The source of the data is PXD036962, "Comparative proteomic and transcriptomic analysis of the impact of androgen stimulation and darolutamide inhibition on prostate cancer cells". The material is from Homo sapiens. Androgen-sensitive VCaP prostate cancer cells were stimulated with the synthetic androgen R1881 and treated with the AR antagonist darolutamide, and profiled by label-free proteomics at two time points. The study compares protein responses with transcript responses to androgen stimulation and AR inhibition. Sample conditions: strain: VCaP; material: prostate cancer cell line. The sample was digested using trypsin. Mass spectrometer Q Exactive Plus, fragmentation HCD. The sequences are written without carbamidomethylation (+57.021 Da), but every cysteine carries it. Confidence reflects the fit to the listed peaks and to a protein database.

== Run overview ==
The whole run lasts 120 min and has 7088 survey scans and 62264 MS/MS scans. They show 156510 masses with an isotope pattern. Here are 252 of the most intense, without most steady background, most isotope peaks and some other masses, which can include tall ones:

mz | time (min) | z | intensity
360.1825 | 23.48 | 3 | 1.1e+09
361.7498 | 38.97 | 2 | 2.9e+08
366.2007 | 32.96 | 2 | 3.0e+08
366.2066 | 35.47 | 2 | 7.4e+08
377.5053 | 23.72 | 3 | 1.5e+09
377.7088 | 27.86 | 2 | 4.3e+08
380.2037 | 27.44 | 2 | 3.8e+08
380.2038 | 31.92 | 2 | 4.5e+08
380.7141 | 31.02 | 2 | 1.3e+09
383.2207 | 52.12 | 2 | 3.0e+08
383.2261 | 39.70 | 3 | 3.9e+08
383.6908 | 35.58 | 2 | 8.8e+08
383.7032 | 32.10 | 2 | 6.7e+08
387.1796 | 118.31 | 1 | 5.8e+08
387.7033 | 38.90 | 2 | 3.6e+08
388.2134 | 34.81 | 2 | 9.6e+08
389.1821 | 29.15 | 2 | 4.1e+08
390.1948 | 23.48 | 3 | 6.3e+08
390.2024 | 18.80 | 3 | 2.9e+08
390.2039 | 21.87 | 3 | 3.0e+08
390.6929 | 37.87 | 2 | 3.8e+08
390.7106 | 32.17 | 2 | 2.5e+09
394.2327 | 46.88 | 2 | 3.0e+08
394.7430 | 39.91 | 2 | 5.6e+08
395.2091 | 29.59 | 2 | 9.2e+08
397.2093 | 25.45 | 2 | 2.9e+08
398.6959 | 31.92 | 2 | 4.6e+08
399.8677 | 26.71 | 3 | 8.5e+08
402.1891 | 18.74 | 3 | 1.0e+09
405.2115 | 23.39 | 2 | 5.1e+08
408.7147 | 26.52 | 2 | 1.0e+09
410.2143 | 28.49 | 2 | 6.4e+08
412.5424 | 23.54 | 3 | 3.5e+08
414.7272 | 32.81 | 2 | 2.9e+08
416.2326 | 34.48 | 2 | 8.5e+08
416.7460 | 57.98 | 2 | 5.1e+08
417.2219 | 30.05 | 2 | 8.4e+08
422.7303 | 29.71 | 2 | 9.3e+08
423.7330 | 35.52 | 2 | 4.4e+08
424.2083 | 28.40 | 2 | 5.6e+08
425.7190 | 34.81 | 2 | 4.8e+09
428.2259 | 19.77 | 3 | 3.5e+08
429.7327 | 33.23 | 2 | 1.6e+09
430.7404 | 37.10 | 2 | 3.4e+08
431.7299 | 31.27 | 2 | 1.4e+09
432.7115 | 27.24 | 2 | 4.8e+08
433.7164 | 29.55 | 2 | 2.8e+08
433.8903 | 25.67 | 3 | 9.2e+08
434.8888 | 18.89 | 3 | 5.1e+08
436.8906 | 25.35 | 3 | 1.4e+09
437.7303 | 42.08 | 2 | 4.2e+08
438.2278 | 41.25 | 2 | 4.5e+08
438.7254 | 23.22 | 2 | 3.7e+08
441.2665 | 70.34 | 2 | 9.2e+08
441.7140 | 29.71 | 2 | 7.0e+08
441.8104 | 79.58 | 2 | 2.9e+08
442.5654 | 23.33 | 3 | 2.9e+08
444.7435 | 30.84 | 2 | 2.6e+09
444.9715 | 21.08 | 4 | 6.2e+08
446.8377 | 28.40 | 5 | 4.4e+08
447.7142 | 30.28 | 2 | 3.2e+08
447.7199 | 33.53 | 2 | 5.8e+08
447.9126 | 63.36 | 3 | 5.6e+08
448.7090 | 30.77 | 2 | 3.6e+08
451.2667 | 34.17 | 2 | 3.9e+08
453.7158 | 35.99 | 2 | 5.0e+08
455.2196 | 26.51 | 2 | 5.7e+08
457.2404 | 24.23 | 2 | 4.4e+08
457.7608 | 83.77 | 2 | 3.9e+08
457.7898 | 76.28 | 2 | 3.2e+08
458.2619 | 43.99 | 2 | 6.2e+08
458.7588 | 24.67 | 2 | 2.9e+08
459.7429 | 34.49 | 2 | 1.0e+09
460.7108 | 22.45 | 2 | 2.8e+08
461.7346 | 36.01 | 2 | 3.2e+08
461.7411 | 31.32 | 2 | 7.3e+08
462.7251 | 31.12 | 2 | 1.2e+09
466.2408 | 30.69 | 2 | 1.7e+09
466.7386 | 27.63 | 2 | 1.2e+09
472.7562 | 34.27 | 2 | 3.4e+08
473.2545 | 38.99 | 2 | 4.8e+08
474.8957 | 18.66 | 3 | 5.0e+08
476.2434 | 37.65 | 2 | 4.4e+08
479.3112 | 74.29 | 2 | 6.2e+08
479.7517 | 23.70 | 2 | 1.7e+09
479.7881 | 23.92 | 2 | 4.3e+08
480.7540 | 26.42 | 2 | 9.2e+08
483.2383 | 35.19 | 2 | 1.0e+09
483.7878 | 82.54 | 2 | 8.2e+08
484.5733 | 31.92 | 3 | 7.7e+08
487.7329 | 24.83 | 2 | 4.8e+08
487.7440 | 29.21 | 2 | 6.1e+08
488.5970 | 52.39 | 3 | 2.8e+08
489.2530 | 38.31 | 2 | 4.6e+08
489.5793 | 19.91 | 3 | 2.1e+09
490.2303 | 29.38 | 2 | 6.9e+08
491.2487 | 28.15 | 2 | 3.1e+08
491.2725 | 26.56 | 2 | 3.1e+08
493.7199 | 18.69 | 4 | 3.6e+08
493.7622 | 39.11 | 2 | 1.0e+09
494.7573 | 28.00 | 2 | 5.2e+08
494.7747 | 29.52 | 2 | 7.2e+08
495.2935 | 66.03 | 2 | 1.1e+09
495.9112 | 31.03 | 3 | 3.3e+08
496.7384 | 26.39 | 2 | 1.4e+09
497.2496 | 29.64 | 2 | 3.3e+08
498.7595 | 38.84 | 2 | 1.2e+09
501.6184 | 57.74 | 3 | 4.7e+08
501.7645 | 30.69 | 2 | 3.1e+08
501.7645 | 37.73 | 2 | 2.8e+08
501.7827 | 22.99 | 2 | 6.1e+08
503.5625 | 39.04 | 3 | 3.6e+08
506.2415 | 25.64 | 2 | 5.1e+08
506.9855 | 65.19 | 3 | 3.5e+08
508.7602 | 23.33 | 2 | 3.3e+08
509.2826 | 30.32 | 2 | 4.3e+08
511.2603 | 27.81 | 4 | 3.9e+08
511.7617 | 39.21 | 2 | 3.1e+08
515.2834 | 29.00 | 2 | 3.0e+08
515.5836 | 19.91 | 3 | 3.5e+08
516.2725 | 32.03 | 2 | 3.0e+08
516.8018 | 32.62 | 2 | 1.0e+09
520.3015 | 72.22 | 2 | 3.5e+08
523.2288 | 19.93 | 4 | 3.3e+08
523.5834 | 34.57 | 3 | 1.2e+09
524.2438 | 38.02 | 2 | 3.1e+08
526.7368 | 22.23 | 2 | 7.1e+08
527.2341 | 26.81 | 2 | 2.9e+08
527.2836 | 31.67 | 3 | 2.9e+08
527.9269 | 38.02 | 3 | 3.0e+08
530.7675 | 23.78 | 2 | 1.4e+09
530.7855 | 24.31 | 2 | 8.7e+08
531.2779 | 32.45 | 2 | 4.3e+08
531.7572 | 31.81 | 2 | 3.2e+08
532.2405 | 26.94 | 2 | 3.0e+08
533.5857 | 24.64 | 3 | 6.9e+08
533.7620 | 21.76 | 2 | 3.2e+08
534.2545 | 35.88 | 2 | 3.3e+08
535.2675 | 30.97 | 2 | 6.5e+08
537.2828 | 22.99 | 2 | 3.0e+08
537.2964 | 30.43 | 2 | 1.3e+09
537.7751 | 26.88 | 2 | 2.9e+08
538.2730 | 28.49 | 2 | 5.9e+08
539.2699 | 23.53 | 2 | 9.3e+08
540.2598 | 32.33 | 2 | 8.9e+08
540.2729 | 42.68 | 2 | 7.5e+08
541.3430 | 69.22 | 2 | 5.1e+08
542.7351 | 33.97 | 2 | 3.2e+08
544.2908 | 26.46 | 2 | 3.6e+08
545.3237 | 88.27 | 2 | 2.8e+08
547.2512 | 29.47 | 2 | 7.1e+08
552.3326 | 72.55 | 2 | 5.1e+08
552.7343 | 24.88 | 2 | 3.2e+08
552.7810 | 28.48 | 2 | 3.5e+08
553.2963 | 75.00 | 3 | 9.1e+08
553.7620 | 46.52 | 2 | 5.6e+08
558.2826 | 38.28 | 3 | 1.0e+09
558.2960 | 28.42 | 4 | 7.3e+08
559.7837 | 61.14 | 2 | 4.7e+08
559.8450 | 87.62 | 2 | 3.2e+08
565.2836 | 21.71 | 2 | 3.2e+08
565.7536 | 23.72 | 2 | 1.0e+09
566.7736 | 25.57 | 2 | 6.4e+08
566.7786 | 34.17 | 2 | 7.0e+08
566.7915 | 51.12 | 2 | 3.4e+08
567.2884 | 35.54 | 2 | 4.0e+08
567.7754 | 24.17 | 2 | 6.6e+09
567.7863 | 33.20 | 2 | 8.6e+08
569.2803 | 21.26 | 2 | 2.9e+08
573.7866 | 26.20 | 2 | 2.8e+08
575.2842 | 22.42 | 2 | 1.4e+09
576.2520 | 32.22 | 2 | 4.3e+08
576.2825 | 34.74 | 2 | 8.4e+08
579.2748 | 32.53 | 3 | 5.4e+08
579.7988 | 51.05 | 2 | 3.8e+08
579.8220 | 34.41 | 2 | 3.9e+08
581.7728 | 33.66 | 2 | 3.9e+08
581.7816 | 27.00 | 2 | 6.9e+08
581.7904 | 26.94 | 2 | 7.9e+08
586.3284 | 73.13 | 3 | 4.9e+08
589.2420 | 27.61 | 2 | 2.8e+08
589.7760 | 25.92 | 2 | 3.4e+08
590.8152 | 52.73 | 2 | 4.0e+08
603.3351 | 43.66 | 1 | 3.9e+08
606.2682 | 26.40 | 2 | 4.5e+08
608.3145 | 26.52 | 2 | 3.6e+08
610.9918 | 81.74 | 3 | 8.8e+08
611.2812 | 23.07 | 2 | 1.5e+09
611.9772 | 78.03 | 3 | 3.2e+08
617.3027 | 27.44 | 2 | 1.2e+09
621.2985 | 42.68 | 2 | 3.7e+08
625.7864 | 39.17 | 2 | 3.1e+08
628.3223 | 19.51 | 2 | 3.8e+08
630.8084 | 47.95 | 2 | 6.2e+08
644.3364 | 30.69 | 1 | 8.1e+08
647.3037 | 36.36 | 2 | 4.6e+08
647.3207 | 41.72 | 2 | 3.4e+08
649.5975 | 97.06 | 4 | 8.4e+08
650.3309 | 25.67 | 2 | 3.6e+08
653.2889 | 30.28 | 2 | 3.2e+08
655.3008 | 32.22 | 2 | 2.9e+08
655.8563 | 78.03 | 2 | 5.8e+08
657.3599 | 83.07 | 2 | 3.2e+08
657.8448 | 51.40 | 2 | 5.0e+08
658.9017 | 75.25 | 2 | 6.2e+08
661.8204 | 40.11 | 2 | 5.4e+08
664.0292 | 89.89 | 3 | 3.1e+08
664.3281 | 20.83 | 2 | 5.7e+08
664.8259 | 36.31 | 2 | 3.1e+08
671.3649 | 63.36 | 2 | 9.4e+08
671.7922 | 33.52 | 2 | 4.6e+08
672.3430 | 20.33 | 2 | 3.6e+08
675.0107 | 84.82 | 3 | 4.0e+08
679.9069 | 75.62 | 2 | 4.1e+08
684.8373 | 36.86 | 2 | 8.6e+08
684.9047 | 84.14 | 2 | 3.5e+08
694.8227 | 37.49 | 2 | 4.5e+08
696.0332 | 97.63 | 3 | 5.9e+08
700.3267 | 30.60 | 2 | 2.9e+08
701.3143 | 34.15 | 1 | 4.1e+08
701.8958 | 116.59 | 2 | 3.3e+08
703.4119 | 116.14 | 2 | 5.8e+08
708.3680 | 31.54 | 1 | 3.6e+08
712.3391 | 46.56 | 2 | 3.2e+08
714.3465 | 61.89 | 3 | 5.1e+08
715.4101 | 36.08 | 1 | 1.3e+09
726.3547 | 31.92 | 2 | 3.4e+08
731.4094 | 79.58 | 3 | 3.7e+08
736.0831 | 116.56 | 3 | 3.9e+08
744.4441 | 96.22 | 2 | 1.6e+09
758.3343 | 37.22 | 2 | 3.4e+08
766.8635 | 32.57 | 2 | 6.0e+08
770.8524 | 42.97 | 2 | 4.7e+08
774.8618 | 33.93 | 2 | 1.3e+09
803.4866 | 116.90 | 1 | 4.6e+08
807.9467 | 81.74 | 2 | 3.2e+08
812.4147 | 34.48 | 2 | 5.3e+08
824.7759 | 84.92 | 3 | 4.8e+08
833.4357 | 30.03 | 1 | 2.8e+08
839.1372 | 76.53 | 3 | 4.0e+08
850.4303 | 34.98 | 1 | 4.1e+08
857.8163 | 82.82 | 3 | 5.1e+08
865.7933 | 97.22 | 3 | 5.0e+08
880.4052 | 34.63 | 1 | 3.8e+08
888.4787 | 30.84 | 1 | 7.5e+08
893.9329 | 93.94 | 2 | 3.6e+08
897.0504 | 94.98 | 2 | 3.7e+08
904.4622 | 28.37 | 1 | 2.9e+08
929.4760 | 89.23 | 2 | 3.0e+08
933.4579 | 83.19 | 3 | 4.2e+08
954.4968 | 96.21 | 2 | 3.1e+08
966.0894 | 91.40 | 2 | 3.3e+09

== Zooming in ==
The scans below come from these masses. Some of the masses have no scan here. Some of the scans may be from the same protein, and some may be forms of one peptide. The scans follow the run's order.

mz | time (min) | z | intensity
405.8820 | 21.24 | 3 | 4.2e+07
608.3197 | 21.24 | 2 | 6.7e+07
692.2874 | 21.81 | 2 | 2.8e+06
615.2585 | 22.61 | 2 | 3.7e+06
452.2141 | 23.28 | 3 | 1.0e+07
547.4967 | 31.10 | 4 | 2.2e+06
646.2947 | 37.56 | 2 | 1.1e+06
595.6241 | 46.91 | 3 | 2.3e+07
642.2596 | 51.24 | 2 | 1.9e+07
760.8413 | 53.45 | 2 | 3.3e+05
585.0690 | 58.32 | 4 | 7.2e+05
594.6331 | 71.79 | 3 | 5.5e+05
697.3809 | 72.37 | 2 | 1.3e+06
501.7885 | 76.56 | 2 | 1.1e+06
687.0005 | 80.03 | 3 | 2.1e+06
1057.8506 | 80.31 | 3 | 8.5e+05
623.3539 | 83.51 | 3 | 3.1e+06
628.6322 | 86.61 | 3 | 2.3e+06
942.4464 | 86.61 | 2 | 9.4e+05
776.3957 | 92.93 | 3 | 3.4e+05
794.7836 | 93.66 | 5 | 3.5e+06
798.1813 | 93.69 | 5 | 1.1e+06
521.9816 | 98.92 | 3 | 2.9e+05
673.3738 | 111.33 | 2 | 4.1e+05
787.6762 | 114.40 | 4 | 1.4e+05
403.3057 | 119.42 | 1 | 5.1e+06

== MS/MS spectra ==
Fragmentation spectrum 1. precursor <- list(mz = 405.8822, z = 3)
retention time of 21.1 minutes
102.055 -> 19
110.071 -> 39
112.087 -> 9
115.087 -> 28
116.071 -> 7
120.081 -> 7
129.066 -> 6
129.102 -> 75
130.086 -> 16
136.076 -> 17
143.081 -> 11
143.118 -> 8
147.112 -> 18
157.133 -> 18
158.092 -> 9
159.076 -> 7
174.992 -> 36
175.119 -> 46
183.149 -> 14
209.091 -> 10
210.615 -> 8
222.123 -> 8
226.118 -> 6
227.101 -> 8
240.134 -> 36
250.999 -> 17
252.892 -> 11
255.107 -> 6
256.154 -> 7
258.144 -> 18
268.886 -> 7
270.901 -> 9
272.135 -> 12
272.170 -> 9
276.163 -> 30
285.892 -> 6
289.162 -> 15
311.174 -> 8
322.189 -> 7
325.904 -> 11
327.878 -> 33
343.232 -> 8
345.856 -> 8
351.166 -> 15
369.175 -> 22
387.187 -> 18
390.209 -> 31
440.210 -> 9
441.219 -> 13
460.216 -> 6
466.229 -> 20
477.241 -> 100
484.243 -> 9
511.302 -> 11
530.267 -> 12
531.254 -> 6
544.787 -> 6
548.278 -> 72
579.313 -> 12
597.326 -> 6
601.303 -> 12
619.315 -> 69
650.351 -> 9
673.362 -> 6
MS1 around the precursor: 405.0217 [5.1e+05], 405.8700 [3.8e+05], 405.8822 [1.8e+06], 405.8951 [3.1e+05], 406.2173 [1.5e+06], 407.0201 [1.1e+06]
Likeliest peptide: EKEPIAASTNR (confidence 99%)
Labelled peaks: 102.055: a1, 112.087: imm(R-17), 115.087: int(AA-28), 143.081: int(AA), 158.092: y1-17, 159.076: int(AS), 175.119: y1, 209.091: int(EP-18), 227.101: int(EP), 240.134: b2-18, 258.144: b2, 272.135: y2-17, 289.162: y2, 369.175: b3-18, 387.187: b3, 390.209: y3, 460.216: y4-17, 466.229: b4-18, 477.241: y4, 484.243: b4, 530.267: y5-18, 531.254: y5-17, 548.278: y5, 579.313: b5-18, 597.326: b5, 601.303: y6-18, 619.315: y6, 650.351: b6-18

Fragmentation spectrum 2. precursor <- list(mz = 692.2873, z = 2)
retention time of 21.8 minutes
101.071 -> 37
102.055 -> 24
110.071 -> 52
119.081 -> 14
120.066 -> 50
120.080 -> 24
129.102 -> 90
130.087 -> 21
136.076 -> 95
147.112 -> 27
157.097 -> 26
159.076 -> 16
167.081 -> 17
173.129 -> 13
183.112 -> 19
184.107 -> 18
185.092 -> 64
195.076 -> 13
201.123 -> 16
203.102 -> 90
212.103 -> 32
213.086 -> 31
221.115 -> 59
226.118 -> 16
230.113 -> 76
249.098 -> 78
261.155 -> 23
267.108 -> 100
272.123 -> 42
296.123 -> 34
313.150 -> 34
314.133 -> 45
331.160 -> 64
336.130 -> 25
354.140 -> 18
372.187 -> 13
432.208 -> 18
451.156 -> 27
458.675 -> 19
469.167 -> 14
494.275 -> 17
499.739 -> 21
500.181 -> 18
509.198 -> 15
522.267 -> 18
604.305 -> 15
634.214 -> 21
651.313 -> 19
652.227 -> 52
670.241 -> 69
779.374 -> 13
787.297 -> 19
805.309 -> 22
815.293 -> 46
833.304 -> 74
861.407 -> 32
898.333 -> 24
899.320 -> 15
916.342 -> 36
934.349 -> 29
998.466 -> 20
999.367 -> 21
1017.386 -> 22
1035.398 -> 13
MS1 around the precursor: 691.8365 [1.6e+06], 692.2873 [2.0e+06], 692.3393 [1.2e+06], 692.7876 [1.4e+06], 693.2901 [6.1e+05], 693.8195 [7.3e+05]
Likeliest peptide: EHSDSNYTTQTT (confidence 99%)
Labelled peaks: 101.071: imm(Q), 102.055: a1, 110.071: imm(H), 120.066: y1, 136.076: imm(Y), 203.102: y2-18, 212.103: int(TQ-18), 221.115: y2, 230.113: int(TQ), 249.098: b2-18, 267.108: b2, 331.160: y3-18, 336.130: b3-18, 354.140: b3, 432.208: y4-18, 451.156: b4-18, 458.675: b8-18(2+), 469.167: b4, 509.198: b9-18(2+), 652.227: b6-18, 670.241: b6, 805.309: a7, 815.293: b7-18, 833.304: b7, 916.342: b8-18, 934.349: b8, 1017.386: b9-18, 1035.398: b9
Likely co-fragmented peptide: GVDLHEQSQQNK, charge 2, m/z 691.84; its peaks: 147.112: y1, 157.097: b2, 261.155: y2, 272.123: b3, 522.267: b5, 604.305: y5, 651.313: b6, 861.407: y7, 998.466: y8

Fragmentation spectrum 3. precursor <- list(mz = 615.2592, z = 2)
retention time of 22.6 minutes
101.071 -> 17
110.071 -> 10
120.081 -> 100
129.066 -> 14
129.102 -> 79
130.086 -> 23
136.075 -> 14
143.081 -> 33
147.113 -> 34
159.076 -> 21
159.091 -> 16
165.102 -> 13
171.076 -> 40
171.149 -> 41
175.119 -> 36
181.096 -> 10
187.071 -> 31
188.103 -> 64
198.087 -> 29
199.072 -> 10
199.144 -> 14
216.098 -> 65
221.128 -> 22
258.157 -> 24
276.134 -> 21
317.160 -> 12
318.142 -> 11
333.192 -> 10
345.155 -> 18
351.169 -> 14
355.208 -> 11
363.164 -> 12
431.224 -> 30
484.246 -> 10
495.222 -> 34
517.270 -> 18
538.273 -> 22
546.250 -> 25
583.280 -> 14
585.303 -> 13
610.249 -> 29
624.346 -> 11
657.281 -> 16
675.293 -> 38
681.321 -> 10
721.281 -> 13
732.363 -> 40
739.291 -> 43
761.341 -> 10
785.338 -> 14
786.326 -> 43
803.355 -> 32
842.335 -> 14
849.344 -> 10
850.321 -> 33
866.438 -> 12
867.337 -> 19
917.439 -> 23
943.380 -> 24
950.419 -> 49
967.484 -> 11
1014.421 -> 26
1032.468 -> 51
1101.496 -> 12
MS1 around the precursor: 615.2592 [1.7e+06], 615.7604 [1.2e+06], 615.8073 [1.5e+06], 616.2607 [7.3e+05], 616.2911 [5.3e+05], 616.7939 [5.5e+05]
Likeliest peptide: NTFQEDGSGM[Oxidation]K (confidence 99%)
Labelled peaks: 101.071: imm(Q), 120.081: imm(F), 129.102: y1-18, 130.086: y1-17, 147.113: y1, 188.103: a2, 198.087: b2-18, 199.072: b2-17, 216.098: b2, 345.155: b3-18, 351.169: y3, 363.164: b3, 431.224: y5-64, 495.222: y5, 546.250: y6-64, 610.249: y6, 675.293: y7-64, 721.281: y7-18, 739.291: y7, 803.355: y8-64, 849.344: y8-18, 850.321: y8-17, 950.419: y9-64, 1014.421: y9

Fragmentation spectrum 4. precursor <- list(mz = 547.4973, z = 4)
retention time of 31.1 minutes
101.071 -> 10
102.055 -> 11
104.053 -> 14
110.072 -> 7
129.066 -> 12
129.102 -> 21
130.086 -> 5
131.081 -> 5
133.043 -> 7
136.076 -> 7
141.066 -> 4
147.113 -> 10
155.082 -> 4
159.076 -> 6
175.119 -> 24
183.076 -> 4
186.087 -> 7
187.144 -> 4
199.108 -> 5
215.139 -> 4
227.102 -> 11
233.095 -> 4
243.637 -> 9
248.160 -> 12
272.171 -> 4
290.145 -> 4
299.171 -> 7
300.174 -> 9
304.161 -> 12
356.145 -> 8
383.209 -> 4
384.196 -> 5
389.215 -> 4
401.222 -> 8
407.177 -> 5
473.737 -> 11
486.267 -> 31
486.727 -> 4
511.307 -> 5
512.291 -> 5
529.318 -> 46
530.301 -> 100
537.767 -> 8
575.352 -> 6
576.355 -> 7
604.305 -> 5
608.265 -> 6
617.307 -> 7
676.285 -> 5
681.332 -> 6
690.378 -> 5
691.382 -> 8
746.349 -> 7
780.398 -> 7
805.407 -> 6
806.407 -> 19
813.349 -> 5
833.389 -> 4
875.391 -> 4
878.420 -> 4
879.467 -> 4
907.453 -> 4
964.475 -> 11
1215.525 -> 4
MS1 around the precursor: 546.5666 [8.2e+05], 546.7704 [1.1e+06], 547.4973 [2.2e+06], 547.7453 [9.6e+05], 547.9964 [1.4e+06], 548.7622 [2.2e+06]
Likeliest peptide: GKDKDGDGEGAGGAPEEMPVDR (confidence 90%)
Labelled peaks: 102.055: imm(E), 104.053: imm(M), 175.119: y1, 243.637: y4(2+), 290.145: y2, 389.215: y3, 486.267: y4, 486.727: y8(2+), 608.265: b14(2+), 617.307: y5, 746.349: y6, 813.349: y17-18(2+), 875.391: y7, 1215.525: b14

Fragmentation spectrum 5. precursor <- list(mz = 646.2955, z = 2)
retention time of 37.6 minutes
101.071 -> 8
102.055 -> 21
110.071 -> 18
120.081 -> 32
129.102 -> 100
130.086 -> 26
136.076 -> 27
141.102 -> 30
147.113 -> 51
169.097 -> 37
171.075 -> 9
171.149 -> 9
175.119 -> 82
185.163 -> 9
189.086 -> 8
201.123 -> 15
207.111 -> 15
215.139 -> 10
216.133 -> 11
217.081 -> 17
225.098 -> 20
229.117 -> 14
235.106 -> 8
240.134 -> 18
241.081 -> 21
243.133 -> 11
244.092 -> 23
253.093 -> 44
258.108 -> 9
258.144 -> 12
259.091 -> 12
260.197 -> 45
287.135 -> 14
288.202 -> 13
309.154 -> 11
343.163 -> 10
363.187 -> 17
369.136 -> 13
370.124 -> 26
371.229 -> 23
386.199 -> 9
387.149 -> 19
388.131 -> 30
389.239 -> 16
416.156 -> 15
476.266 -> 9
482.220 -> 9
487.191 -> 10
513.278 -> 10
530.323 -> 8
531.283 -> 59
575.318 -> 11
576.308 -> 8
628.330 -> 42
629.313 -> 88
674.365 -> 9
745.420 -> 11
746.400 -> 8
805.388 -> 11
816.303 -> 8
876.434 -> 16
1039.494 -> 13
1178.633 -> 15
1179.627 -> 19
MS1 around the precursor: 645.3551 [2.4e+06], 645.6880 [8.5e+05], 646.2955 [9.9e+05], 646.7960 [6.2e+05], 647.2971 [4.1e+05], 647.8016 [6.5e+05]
Likeliest peptide: [Formyl]-SHYAAEEISEK (confidence 70%); else S[Formyl]HYAAEEISEK (confidence 10%)
Labelled peaks for the leading candidate: 102.055: imm(E), 110.071: imm(H), 129.102: y1-18, 130.086: y1-17, 136.076: imm(Y), 147.113: y1, 225.098: a2, 253.093: b2, 258.144: y2-18, 363.187: y3, 416.156: b3, 476.266: y4, 487.191: b4, 805.388: y7, 816.303: b7, 876.434: y8, 1039.494: y9

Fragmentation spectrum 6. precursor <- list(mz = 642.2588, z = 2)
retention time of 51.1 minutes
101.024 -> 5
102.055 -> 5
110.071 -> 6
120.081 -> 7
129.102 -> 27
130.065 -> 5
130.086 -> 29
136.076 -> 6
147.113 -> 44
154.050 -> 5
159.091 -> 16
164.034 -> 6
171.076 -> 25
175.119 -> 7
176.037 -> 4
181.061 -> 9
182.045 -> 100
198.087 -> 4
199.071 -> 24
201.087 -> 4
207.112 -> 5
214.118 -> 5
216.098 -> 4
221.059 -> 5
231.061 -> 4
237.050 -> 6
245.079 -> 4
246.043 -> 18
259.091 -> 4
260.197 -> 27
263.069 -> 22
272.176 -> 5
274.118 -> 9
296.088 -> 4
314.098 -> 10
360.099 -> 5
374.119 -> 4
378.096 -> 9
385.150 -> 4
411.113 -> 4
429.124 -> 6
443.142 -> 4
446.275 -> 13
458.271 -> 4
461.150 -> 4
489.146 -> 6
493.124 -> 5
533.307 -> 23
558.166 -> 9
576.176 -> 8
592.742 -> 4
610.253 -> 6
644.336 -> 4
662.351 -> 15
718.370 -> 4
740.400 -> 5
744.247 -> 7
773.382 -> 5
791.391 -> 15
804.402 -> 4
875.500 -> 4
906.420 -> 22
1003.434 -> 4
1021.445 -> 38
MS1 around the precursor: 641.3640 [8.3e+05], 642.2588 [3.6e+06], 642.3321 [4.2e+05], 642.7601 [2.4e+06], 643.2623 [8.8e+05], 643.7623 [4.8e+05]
Likeliest peptide: DM[Oxidation]DDEESWIK (confidence 99%)
Labelled peaks: 102.055: imm(E), 129.102: y1-18, 130.086: y1-17, 147.113: y1, 159.091: imm(W), 199.071: b2-64, 231.061: int(DD), 259.091: int(EE), 260.197: y2, 263.069: b2, 274.118: int(SW), 314.098: b3-64, 374.119: int(DEE), 378.096: b3, 429.124: b4-64, 446.275: y3, 461.150: int(DEES), 489.146: int(DDEE), 493.124: b4, 533.307: y4, 558.166: b5-64, 644.336: y5-18, 662.351: y5, 773.382: y6-18, 791.391: y6, 906.420: y7, 1003.434: y8-18, 1021.445: y8

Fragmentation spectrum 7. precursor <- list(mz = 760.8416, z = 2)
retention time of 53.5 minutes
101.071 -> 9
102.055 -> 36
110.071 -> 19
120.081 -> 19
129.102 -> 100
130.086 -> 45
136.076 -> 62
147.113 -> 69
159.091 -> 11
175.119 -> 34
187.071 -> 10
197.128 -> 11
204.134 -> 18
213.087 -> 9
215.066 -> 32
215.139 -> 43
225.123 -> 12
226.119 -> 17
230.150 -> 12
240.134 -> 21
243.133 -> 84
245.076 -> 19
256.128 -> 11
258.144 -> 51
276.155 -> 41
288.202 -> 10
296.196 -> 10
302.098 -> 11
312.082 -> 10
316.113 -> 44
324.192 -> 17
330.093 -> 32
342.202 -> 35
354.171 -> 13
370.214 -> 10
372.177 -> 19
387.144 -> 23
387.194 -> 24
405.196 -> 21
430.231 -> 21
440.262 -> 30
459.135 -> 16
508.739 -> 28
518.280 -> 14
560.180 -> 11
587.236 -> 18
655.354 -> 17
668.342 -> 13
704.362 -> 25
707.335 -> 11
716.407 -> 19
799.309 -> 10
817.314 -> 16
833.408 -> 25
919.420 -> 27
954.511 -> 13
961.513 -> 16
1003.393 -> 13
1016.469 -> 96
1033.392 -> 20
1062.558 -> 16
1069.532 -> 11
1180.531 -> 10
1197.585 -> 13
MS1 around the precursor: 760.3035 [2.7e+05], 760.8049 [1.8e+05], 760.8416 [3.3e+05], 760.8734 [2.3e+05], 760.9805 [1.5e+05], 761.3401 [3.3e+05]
Likeliest peptide: [Formyl]-DADETKEWIEEK (confidence 85%)
Labelled peaks: 102.055: imm(E), 129.102: y1-18, 130.086: y1-17, 147.113: y1, 159.091: imm(W), 187.071: a2, 215.066: b2, 258.144: y2-18, 276.155: y2, 302.098: a3, 312.082: b3-18, 316.113: int(ADE), 330.093: b3, 372.177: int(IEE), 387.194: y3-18, 405.196: y3, 459.135: b4, 518.280: y4, 560.180: b5, 704.362: y5, 799.309: b7-18, 817.314: b7, 833.408: y6, 961.513: y7, 1003.393: b8, 1062.558: y8

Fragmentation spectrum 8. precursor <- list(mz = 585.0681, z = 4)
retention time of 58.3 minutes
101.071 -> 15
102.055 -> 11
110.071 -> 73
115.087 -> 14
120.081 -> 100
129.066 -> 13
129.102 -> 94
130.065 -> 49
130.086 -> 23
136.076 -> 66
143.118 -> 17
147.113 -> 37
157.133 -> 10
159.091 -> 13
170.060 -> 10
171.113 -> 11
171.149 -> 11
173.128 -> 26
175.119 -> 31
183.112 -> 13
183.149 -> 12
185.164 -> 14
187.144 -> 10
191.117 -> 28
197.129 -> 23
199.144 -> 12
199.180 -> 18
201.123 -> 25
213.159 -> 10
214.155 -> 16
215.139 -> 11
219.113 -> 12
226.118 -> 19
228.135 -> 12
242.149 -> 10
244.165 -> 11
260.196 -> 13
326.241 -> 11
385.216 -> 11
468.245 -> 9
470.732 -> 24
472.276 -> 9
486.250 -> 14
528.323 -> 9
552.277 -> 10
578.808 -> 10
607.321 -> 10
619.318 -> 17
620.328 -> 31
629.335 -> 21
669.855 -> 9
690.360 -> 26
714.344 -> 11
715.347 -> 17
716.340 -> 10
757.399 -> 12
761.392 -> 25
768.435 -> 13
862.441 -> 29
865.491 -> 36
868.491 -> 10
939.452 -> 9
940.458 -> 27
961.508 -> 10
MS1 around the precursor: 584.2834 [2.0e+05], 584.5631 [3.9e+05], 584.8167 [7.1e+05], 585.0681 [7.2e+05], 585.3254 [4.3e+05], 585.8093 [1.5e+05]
Likeliest peptide: QITNTRPLSYTVVTAASFHTK isolated at M+2 (confidence 85%)
Labelled peaks: 101.071: a1, 110.071: imm(H), 120.081: imm(F), 129.102: y1-18, 130.086: y1-17, 136.076: imm(Y), 147.113: y1, 214.155: a2, 242.149: b2, 385.216: y3, 578.808: b10-18(2+), 619.318: y5, 629.335: b11-18(2+), 690.360: y6, 761.392: y7, 862.441: y8, 961.508: y9

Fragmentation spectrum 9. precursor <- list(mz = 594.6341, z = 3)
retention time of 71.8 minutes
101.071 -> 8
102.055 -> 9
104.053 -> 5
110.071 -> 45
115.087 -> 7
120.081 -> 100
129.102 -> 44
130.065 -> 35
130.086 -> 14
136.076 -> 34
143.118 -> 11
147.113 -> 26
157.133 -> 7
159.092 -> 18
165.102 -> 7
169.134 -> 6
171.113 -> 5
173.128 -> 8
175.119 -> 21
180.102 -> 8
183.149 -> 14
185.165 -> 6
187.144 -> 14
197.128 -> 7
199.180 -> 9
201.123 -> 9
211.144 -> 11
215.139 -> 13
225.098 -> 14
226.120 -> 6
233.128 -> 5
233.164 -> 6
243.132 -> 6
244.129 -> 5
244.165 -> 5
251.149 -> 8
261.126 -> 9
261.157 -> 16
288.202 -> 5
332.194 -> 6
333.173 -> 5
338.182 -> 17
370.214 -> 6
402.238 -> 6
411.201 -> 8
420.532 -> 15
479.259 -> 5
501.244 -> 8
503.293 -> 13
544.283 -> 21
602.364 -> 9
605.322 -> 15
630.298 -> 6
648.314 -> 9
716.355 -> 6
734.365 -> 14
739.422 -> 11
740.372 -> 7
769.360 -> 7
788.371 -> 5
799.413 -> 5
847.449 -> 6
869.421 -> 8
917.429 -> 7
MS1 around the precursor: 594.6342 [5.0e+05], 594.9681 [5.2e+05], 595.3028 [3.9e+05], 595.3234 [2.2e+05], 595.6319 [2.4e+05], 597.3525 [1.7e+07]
Likeliest peptide: SHLYFWTLEGSSLNK (confidence 99%)
Labelled peaks: 102.055: imm(E), 110.071: imm(H), 120.081: imm(F), 129.102: y1-18, 130.086: y1-17, 136.076: imm(Y), 147.113: y1, 159.092: imm(W), 173.128: int(SL-28), 187.144: int(TL-28), 197.128: int(TL-18), 201.123: int(SL), 215.139: int(TL), 225.098: b2, 243.132: int(LE), 244.129: y2-17, 251.149: int(HL), 261.157: y2, 338.182: b3, 501.244: b4, 605.322: y6, 630.298: b5-18, 648.314: b5, 716.355: y7-18, 734.365: y7, 847.449: y8, 917.429: b7-18

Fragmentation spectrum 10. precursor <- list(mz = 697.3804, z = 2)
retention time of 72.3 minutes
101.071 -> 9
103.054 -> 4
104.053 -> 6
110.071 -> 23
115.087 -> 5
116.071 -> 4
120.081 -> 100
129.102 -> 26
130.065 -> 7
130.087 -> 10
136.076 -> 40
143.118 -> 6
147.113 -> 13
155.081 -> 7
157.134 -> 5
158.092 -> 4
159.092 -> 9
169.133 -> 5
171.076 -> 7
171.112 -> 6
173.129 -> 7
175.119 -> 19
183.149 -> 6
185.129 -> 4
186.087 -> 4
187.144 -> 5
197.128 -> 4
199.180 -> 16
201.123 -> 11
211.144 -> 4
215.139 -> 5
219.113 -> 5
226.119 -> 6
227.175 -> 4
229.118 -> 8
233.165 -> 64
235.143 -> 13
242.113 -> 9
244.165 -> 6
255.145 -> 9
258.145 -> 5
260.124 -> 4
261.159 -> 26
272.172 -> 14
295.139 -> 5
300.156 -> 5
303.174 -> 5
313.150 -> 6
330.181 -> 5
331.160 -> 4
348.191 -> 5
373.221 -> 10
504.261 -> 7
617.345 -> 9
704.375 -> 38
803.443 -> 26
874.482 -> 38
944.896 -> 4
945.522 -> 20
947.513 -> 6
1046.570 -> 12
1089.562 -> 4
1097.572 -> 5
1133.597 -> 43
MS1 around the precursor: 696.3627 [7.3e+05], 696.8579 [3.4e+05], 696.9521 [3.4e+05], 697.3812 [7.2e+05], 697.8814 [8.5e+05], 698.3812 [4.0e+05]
Likeliest peptide: FLSTAAVSLMTPR (confidence 99%)
Labelled peaks: 104.053: imm(M), 120.081: imm(F), 143.118: int(AV-28), 158.092: y1-17, 171.112: int(AV), 173.129: int(LS-28), 175.119: y1, 201.123: int(LS), 233.165: a2, 242.113: int(STA-18), 255.145: y2-17, 258.145: int(AVS), 260.124: int(STA), 261.159: b2, 272.172: y2, 330.181: b3-18, 331.160: int(STAA), 348.191: b3, 373.221: y3, 504.261: y4, 617.345: y5, 704.375: y6, 803.443: y7, 874.482: y8, 945.522: y9, 1046.570: y10, 1133.597: y11

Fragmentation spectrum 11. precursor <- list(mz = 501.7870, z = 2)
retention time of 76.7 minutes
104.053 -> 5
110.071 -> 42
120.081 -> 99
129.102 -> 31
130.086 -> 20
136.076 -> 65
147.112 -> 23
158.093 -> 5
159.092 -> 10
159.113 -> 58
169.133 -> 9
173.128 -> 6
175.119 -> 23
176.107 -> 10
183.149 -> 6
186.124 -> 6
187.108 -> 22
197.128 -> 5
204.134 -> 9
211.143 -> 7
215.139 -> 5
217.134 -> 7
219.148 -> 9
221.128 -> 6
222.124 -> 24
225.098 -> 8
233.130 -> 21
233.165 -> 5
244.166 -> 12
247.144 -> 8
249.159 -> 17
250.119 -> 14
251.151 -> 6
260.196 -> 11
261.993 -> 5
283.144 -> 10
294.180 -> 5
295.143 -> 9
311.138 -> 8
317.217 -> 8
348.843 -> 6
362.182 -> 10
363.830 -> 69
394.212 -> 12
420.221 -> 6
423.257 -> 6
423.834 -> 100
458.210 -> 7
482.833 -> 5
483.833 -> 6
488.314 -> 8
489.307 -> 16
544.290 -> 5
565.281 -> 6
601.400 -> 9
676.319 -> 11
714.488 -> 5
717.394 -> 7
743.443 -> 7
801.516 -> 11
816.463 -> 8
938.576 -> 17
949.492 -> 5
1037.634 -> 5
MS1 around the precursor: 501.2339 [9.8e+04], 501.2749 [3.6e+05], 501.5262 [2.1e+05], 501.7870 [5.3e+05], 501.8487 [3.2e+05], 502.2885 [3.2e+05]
Likeliest peptide: SVVFFYIK (confidence 99%)
Labelled peaks: 120.081: imm(F), 129.102: y1-18, 130.086: y1-17, 136.076: imm(Y), 147.112: y1, 159.113: a2, 187.108: b2, 260.196: y2, 394.212: int(VFF), 423.257: y3, 717.394: y5, 816.463: y6

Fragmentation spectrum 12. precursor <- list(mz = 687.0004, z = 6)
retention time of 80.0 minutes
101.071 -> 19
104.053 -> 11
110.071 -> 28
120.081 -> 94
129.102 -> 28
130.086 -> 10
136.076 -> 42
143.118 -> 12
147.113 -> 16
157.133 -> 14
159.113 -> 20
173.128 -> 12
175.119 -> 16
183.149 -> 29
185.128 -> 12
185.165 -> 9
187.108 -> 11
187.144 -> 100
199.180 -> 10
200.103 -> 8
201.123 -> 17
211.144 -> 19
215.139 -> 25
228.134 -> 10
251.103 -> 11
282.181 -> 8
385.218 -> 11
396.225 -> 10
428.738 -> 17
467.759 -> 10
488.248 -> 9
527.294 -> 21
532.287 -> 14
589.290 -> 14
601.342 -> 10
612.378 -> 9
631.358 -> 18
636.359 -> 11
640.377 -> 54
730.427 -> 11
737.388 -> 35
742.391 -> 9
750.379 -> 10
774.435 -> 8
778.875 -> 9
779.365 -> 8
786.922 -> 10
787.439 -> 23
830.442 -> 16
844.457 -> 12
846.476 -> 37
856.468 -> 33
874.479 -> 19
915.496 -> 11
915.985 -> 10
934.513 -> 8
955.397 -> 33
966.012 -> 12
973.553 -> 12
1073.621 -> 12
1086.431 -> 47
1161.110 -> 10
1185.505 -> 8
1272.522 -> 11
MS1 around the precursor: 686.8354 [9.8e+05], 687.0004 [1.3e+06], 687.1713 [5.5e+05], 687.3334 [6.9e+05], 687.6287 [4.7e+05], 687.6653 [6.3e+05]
Likeliest peptide: KHQVLEQALADYAQTIHQLAASSQDM[Oxidation]IDHEHPESTR isolated at M+3 (confidence 20%); else KHQVLEQALADYAQ[Deamidated]TIHQLAASSQDM[Oxidation]IDHEHPESTR isolated at M+2 (confidence 5%); else KHQVLEQALADYAQTIHQ[Deamidated]LAASSQDM[Oxidation]IDHEHPESTR isolated at M+2 (confidence 5%); else KHQVLEQALADYAQTIHQLAASSQ[Deamidated]DM[Oxidation]IDHEHPESTR isolated at M+2 (confidence 5%)
Labelled peaks for the leading candidate: 101.071: imm(Q), 104.053: imm(M), 110.071: imm(H), 136.076: imm(Y), 175.119: y1, 467.759: b8(2+), 589.290: y5, 934.513: b8, 955.397: y17-17(2+)

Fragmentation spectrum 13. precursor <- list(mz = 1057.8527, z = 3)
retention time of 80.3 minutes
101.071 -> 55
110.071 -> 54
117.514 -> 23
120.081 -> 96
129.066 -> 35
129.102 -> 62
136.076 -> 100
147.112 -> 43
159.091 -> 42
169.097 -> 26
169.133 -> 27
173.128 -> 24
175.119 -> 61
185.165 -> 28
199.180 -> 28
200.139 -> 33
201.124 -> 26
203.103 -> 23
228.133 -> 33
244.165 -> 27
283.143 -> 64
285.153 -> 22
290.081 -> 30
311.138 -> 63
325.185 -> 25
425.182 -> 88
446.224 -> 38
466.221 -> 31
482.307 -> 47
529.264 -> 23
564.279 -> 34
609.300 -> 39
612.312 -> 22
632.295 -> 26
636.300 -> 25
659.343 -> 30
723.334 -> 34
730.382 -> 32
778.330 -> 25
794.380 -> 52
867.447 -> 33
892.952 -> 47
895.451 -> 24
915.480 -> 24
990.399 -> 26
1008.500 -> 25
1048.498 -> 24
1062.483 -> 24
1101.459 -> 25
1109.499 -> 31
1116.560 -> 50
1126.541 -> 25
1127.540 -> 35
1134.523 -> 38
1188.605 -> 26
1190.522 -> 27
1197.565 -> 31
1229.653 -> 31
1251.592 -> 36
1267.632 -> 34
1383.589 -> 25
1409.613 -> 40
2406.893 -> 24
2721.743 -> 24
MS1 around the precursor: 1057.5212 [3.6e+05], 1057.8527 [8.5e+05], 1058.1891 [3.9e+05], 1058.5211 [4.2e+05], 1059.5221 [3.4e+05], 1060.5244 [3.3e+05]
Likeliest peptide: YFNLASQGGHILAFYNLAQMHASGTGVM[Oxidation]R isolated at M+1 (confidence 85%)
Labelled peaks: 101.071: imm(Q), 110.071: imm(H), 120.081: imm(F), 136.076: imm(Y), 175.119: y1, 283.143: a2, 311.138: b2, 425.182: b3, 466.221: y9(2+), 609.300: b5, 659.343: y7-64, 723.334: y7, 730.382: y8-64, 794.380: y8, 1062.483: y10, 1126.541: y11-64, 1127.540: y11-64 M+1, 1190.522: y11

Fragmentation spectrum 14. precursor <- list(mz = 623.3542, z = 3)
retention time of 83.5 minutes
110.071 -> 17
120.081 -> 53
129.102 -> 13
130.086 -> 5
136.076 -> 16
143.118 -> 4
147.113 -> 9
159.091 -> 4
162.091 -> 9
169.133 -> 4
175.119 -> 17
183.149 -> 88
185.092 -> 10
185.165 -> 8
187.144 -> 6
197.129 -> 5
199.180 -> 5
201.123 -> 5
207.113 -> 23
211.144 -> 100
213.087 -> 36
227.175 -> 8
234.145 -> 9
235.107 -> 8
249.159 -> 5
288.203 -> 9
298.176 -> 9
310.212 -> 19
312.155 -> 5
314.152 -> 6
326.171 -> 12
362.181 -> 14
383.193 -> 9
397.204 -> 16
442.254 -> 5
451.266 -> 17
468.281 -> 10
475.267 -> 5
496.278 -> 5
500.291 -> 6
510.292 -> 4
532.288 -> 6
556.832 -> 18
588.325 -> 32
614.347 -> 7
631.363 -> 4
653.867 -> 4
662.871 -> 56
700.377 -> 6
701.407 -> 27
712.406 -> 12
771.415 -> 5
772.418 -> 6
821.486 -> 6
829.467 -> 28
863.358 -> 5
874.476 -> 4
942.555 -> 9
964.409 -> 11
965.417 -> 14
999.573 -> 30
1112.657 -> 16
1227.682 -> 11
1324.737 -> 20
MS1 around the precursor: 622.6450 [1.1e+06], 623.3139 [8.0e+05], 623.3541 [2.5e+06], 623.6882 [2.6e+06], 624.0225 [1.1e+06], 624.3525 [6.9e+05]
Likeliest peptide: FSPIVPDLGLQIHYLR (confidence 99%)
Labelled peaks: 110.071: imm(H), 120.081: imm(F), 136.076: imm(Y), 169.133: int(VP-28), 175.119: y1, 183.149: int(PI-28), 185.092: int(SP), 197.129: int(VP), 207.113: a2, 211.144: int(PI), 213.087: int(PD), 235.107: b2, 288.203: y2, 298.176: int(SPI), 310.212: int(PIV), 312.155: int(VPD), 314.152: b3-18, 326.171: int(PDL), 383.193: int(PDLG), 451.266: y3, 496.278: int(PDLGL), 500.291: y8(2+), 556.832: y9(2+), 588.325: y4, 614.347: y10(2+), 653.867: y11-18(2+), 662.871: y11(2+), 701.407: y5, 712.406: y12(2+), 829.467: y6, 942.555: y7, 999.573: y8, 1112.657: y9, 1227.682: y10, 1324.737: y11

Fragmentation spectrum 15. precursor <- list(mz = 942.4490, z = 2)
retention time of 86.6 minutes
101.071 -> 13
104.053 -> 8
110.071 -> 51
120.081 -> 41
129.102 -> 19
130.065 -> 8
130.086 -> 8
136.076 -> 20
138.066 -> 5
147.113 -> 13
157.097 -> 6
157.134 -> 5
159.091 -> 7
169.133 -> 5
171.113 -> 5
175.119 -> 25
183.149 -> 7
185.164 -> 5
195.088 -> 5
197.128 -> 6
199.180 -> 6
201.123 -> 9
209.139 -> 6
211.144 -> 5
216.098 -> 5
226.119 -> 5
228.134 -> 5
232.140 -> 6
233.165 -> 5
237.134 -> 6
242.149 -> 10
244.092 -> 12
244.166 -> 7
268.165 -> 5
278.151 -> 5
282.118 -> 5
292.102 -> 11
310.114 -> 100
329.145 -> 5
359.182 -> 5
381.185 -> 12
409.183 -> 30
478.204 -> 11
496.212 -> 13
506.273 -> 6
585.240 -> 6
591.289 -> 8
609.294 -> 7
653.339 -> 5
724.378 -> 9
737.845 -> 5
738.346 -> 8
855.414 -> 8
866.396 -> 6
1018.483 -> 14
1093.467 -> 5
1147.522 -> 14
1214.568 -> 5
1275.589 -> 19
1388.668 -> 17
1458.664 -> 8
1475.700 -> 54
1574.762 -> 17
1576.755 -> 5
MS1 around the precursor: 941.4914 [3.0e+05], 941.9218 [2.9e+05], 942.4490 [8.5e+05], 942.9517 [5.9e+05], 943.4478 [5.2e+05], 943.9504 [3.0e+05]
Likeliest peptide: DGHVSLQEYMAFMISR (confidence 99%)
Labelled peaks: 101.071: imm(Q), 104.053: imm(M), 110.071: imm(H), 120.081: imm(F), 136.076: imm(Y), 175.119: y1, 195.088: int(GH), 201.123: int(SL), 209.139: int(HV-28), 237.134: int(HV), 242.149: int(LQ), 282.118: a3, 292.102: b3-18, 310.114: b3, 381.185: a4, 409.183: b4, 478.204: b5-18, 496.212: b5, 506.273: y4, 591.289: b6-18, 609.294: b6, 653.339: y5, 724.378: y6, 738.346: y12(2+), 855.414: y7, 866.396: b8, 1018.483: y8, 1147.522: y9, 1275.589: y10, 1388.668: y11, 1458.664: y12-17, 1475.700: y12, 1574.762: y13

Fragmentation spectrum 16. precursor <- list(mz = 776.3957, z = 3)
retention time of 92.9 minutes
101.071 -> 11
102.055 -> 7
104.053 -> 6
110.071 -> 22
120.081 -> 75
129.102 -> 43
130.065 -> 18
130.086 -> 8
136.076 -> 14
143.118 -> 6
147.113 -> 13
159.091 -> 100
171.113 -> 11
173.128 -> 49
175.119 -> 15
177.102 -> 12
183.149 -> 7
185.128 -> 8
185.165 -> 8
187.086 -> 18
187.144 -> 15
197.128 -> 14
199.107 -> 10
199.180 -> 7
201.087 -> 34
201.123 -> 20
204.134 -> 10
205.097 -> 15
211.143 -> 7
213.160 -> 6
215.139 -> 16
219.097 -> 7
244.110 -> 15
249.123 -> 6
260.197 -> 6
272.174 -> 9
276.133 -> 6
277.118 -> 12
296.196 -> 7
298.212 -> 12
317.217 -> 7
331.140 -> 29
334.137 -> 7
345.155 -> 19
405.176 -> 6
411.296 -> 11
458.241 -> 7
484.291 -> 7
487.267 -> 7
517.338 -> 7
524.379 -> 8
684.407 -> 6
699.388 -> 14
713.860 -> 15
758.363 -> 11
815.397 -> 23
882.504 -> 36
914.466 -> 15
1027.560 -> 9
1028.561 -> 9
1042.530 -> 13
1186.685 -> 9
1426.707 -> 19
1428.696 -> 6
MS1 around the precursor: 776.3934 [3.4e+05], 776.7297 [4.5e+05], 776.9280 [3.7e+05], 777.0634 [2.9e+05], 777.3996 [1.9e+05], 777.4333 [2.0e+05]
Likeliest peptide: SGWLTGWLPTWCPTSISHLK (confidence 90%)
Labelled peaks: 110.071: imm(H), 129.102: y1-18, 130.086: y1-17, 147.113: y1, 159.091: imm(W), 260.197: y2, 331.140: b3, 345.155: int(TGW), 458.241: int(GWLT), 484.291: y4, 684.407: y6, 713.860: y12(2+), 882.504: y8, 1042.530: y9, 1426.707: y12
Likely co-fragmented peptide: ALLLLLVGGVDQSPR, charge 2, m/z 775.97; its peaks: 175.119: y1, 185.128: b2, 298.212: b3, 411.296: b4, 524.379: b5, 815.397: y8, 914.466: y9

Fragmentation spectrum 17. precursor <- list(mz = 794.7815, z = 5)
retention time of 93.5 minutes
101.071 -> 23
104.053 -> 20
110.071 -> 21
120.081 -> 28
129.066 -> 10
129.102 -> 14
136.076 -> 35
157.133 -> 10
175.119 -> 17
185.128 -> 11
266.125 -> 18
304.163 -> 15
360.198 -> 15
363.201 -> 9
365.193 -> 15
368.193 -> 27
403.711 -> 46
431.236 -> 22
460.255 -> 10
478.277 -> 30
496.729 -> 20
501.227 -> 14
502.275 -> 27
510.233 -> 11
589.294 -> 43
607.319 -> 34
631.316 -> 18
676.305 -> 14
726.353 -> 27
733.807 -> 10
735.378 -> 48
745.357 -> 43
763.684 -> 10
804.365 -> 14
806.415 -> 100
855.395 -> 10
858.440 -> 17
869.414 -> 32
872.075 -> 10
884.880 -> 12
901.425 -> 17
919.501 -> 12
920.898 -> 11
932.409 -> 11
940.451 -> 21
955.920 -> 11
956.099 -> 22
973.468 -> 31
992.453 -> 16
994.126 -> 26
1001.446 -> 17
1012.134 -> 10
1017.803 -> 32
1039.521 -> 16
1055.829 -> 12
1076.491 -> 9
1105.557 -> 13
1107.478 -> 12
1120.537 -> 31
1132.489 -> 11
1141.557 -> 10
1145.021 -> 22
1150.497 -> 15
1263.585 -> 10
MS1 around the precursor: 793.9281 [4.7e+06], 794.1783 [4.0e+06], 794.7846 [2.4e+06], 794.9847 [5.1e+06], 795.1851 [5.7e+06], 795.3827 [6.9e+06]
Likeliest peptide: HQVLEQALADYAQTIHQLAASSQDMIDHEHPESTR (confidence 99%)
Labelled peaks: 101.071: imm(Q), 104.053: imm(M), 110.071: imm(H), 136.076: imm(Y), 157.133: int(AL-28), 175.119: y1, 185.128: int(AL), 266.125: b2, 304.163: b5(2+), 363.201: y3, 365.193: b3, 368.193: b6(2+), 403.711: b7(2+), 460.255: b8(2+), 478.277: b4, 496.729: y8(2+), 589.294: y5, 607.319: b5, 676.305: y11(2+), 726.353: y6, 735.378: b6, 763.684: y20(3+), 806.415: b7, 855.395: y7, 884.880: y15(2+), 901.425: y24(3+), 919.501: b8, 955.920: y17(2+), 992.453: y8, 994.126: y26(3+), 1017.803: y27(3+), 1076.491: y19(2+), 1105.557: b10, 1107.478: y9, 1145.021: y20(2+)

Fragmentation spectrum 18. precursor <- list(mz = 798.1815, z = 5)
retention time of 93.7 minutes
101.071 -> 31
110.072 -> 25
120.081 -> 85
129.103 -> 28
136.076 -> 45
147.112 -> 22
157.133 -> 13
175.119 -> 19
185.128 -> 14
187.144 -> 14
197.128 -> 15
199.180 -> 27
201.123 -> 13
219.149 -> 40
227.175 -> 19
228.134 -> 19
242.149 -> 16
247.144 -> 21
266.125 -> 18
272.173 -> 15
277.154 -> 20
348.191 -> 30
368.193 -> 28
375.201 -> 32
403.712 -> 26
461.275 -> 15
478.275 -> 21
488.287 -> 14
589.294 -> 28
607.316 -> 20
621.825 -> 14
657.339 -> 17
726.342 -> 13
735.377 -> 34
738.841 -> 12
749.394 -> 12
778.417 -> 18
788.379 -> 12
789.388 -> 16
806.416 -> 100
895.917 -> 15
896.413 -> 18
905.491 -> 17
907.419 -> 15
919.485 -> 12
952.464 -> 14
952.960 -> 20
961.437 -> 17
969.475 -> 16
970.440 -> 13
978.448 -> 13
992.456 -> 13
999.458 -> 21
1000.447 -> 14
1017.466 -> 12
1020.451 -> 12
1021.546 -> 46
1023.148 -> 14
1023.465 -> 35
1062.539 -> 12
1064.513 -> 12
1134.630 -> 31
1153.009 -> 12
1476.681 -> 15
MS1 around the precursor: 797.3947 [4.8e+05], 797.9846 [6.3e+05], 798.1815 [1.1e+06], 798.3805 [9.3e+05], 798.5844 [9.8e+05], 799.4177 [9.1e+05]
Likeliest peptide: HQVLEQALADYAQTIHQLAASSQDM[Oxidation]IDHEHPESTR isolated at M+1 (confidence 85%)
Labelled peaks: 101.071: imm(Q), 110.072: imm(H), 136.076: imm(Y), 175.119: y1, 266.125: b2, 368.193: b6(2+), 403.712: b7(2+), 478.275: b4, 589.294: y5, 607.316: b5, 726.342: y6, 735.377: b6, 778.417: a7, 789.388: b7-17, 806.416: b7, 919.485: b8, 992.456: y8, 999.458: y26(3+), 1020.451: y18(2+), 1021.546: b18-18(2+), 1023.148: y27(3+), 1153.009: y20(2+)

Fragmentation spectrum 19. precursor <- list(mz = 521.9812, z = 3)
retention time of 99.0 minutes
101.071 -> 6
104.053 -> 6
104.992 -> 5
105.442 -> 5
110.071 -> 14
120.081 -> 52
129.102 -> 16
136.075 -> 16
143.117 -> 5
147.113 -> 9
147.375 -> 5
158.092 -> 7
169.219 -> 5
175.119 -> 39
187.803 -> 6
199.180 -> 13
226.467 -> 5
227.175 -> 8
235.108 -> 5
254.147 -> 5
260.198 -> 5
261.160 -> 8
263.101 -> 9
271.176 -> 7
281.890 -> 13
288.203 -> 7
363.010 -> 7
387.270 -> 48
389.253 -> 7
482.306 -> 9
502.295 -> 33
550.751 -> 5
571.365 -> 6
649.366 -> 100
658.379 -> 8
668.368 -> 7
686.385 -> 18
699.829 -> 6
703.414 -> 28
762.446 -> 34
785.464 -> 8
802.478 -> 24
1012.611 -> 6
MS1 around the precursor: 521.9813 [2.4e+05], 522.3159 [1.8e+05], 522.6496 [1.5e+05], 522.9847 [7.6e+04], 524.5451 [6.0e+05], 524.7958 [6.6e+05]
Likeliest peptide: KFLLSNVLFDVLR (confidence 99%)
Labelled peaks: 120.081: imm(F), 158.092: y1-17, 175.119: y1, 199.180: int(LL-28), 227.175: int(LL), 235.108: int(FD-28), 261.160: int(FL), 263.101: int(FD), 271.176: y2-17, 288.203: y2, 387.270: y3, 389.253: b3, 502.295: y4, 571.365: b5-18, 649.366: y5, 686.385: b6-17, 703.414: b6, 762.446: y6, 785.464: b7-17, 802.478: b7

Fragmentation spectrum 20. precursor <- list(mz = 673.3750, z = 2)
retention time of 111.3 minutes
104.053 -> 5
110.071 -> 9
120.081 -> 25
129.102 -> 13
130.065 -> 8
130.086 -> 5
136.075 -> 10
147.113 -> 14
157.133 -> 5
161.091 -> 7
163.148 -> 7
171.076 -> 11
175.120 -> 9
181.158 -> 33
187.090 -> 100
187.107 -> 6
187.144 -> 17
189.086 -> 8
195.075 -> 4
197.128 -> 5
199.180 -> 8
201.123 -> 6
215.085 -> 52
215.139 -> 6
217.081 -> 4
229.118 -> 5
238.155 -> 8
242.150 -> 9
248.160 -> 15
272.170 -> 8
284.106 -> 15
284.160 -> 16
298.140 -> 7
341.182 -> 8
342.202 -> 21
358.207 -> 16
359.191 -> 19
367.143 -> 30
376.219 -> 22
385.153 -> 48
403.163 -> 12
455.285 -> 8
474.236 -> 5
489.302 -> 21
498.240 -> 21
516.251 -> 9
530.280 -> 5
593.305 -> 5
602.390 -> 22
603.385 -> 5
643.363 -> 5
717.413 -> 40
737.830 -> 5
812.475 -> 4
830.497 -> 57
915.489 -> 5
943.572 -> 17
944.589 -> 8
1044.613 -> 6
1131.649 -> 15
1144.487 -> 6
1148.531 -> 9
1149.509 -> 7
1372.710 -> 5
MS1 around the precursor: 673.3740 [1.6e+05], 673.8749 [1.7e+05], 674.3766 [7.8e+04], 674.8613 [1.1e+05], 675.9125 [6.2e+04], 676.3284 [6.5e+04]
Likeliest peptide: WSQLLANSAARK isolated at M+1 (confidence 80%)
Labelled peaks: 129.102: y1-18, 130.086: y1-17, 147.113: y1, 385.153: b3-17, 498.240: b4-17, 717.413: y7, 812.475: y8-18, 830.497: y8, 943.572: y9

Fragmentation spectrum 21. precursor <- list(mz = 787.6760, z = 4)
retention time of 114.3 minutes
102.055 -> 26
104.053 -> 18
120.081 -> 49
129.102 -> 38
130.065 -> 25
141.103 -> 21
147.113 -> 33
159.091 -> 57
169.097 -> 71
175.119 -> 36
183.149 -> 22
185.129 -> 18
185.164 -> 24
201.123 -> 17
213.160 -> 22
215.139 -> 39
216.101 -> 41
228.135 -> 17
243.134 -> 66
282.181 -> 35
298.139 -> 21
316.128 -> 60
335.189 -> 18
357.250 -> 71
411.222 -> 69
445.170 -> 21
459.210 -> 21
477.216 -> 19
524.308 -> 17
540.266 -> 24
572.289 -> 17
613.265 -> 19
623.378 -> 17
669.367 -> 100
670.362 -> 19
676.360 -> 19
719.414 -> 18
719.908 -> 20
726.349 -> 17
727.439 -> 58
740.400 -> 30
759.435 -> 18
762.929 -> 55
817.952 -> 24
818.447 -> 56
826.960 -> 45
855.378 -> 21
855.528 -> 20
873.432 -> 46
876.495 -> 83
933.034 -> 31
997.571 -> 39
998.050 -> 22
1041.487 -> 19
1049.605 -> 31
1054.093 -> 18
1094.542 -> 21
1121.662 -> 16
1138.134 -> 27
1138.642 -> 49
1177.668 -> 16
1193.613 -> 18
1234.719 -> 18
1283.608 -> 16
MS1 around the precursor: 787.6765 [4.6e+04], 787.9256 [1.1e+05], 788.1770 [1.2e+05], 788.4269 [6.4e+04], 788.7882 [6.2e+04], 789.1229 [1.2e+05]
Likeliest peptide: WEESVLEPALEIVQSFIQGHKPTATPIK (confidence 99%)
Labelled peaks: 102.055: imm(E), 120.081: imm(F), 129.102: y1-18, 141.103: int(PA-28), 147.113: y1, 159.091: imm(W), 169.097: int(PA), 185.129: int(AL), 185.164: int(VL-28), 213.160: int(VL), 215.139: int(LE-28), 228.135: int(VQ), 243.134: int(LE), 282.181: int(PAL), 298.139: int(EPA), 316.128: b2, 357.250: y3, 411.222: int(LEPA), 445.170: b3, 524.308: int(PALEI), 613.265: b5-18, 623.378: int(PALEIV), 719.414: y13(2+), 726.349: b6-18, 727.439: y7, 762.929: y14(2+), 817.952: y15-18(2+), 818.447: y15-17(2+), 826.960: y15(2+), 855.378: b7-18, 855.528: y8, 876.495: y16(2+), 933.034: y17(2+), 1041.487: b9, 1049.605: y10, 1054.093: y19(2+), 1138.134: y21(2+), 1138.642: y21(2+) M+1, 1177.668: y11, 1283.608: b11

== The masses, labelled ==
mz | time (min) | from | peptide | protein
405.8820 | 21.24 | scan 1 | EKEPIAASTNR | SPTAN1
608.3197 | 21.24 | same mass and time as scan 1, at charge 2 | EKEPIAASTNR | SPTAN1
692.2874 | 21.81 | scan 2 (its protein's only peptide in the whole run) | EHSDSNYTTQTT | SECISBP2L (rests on one peptide)
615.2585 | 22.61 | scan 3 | NTFQEDGSGM[Oxidation]K | SAMD4B
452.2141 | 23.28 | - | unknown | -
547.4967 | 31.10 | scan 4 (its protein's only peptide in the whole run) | GKDKDGDGEGAGGAPEEMPVDR | RXRB (rests on one peptide)
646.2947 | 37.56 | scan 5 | [Formyl]-SHYAAEEISEK (uncertain) | SPTBN2, if the peptide is right
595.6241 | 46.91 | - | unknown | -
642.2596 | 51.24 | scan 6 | DM[Oxidation]DDEESWIK | SPTAN1
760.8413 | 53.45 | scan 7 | [Formyl]-DADETKEWIEEK | SPTAN1
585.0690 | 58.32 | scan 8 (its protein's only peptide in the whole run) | QITNTRPLSYTVVTAASFHTK isolated at M+2 | SECISBP2L (rests on one peptide)
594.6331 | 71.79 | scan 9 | SHLYFWTLEGSSLNK | EML1
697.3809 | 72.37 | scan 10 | FLSTAAVSLMTPR | RNF123
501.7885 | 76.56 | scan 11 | SVVFFYIK | RNF123
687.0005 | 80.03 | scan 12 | KHQVLEQALADYAQTIHQLAASSQDM[Oxidation]IDHEHPESTR isolated at M+3 (only a guess) | SPTBN2, if the peptide is right
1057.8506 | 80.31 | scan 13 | YFNLASQGGHILAFYNLAQMHASGTGVM[Oxidation]R isolated at M+1 | SEL1L
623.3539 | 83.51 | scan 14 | FSPIVPDLGLQIHYLR | RNF123
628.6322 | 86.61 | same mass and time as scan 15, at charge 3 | DGHVSLQEYMAFMISR | SPTAN1
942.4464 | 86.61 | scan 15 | DGHVSLQEYMAFMISR | SPTAN1
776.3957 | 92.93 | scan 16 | SGWLTGWLPTWCPTSISHLK | ABHD5
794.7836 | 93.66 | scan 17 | HQVLEQALADYAQTIHQLAASSQDMIDHEHPESTR | SPTBN2
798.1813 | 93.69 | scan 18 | HQVLEQALADYAQTIHQLAASSQDM[Oxidation]IDHEHPESTR isolated at M+1 | SPTBN2
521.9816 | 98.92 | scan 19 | KFLLSNVLFDVLR | RNF123
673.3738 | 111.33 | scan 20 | WSQLLANSAARK isolated at M+1 (uncertain) | SPTAN1, if the peptide is right
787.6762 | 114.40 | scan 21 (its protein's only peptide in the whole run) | WEESVLEPALEIVQSFIQGHKPTATPIK | TRIT1 (rests on one peptide)
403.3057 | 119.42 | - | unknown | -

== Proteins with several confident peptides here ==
- Scans 1, 6, 7 and 15: 4 peptides of Spectrin alpha chain, non-erythrocytic 1 (SPTAN1, Q13813). These scans cover residues 802-812, 1241-1252, 1772-1781 and 2383-2398 of its 2472 residues. Scan 20 may belong here too.
- Scans 2 and 8: 2 peptides of Selenocysteine insertion sequence-binding protein 2-like (SECISBP2L, Q93073). These scans cover residues 510-530 and 1090-1101 of its 1101 residues.
- Scans 10, 11, 14 and 19: 4 peptides of E3 ubiquitin-protein ligase RNF123 (RNF123, Q5XPI4). These scans cover residues 391-406, 419-439 and 684-696 of its 1314 residues.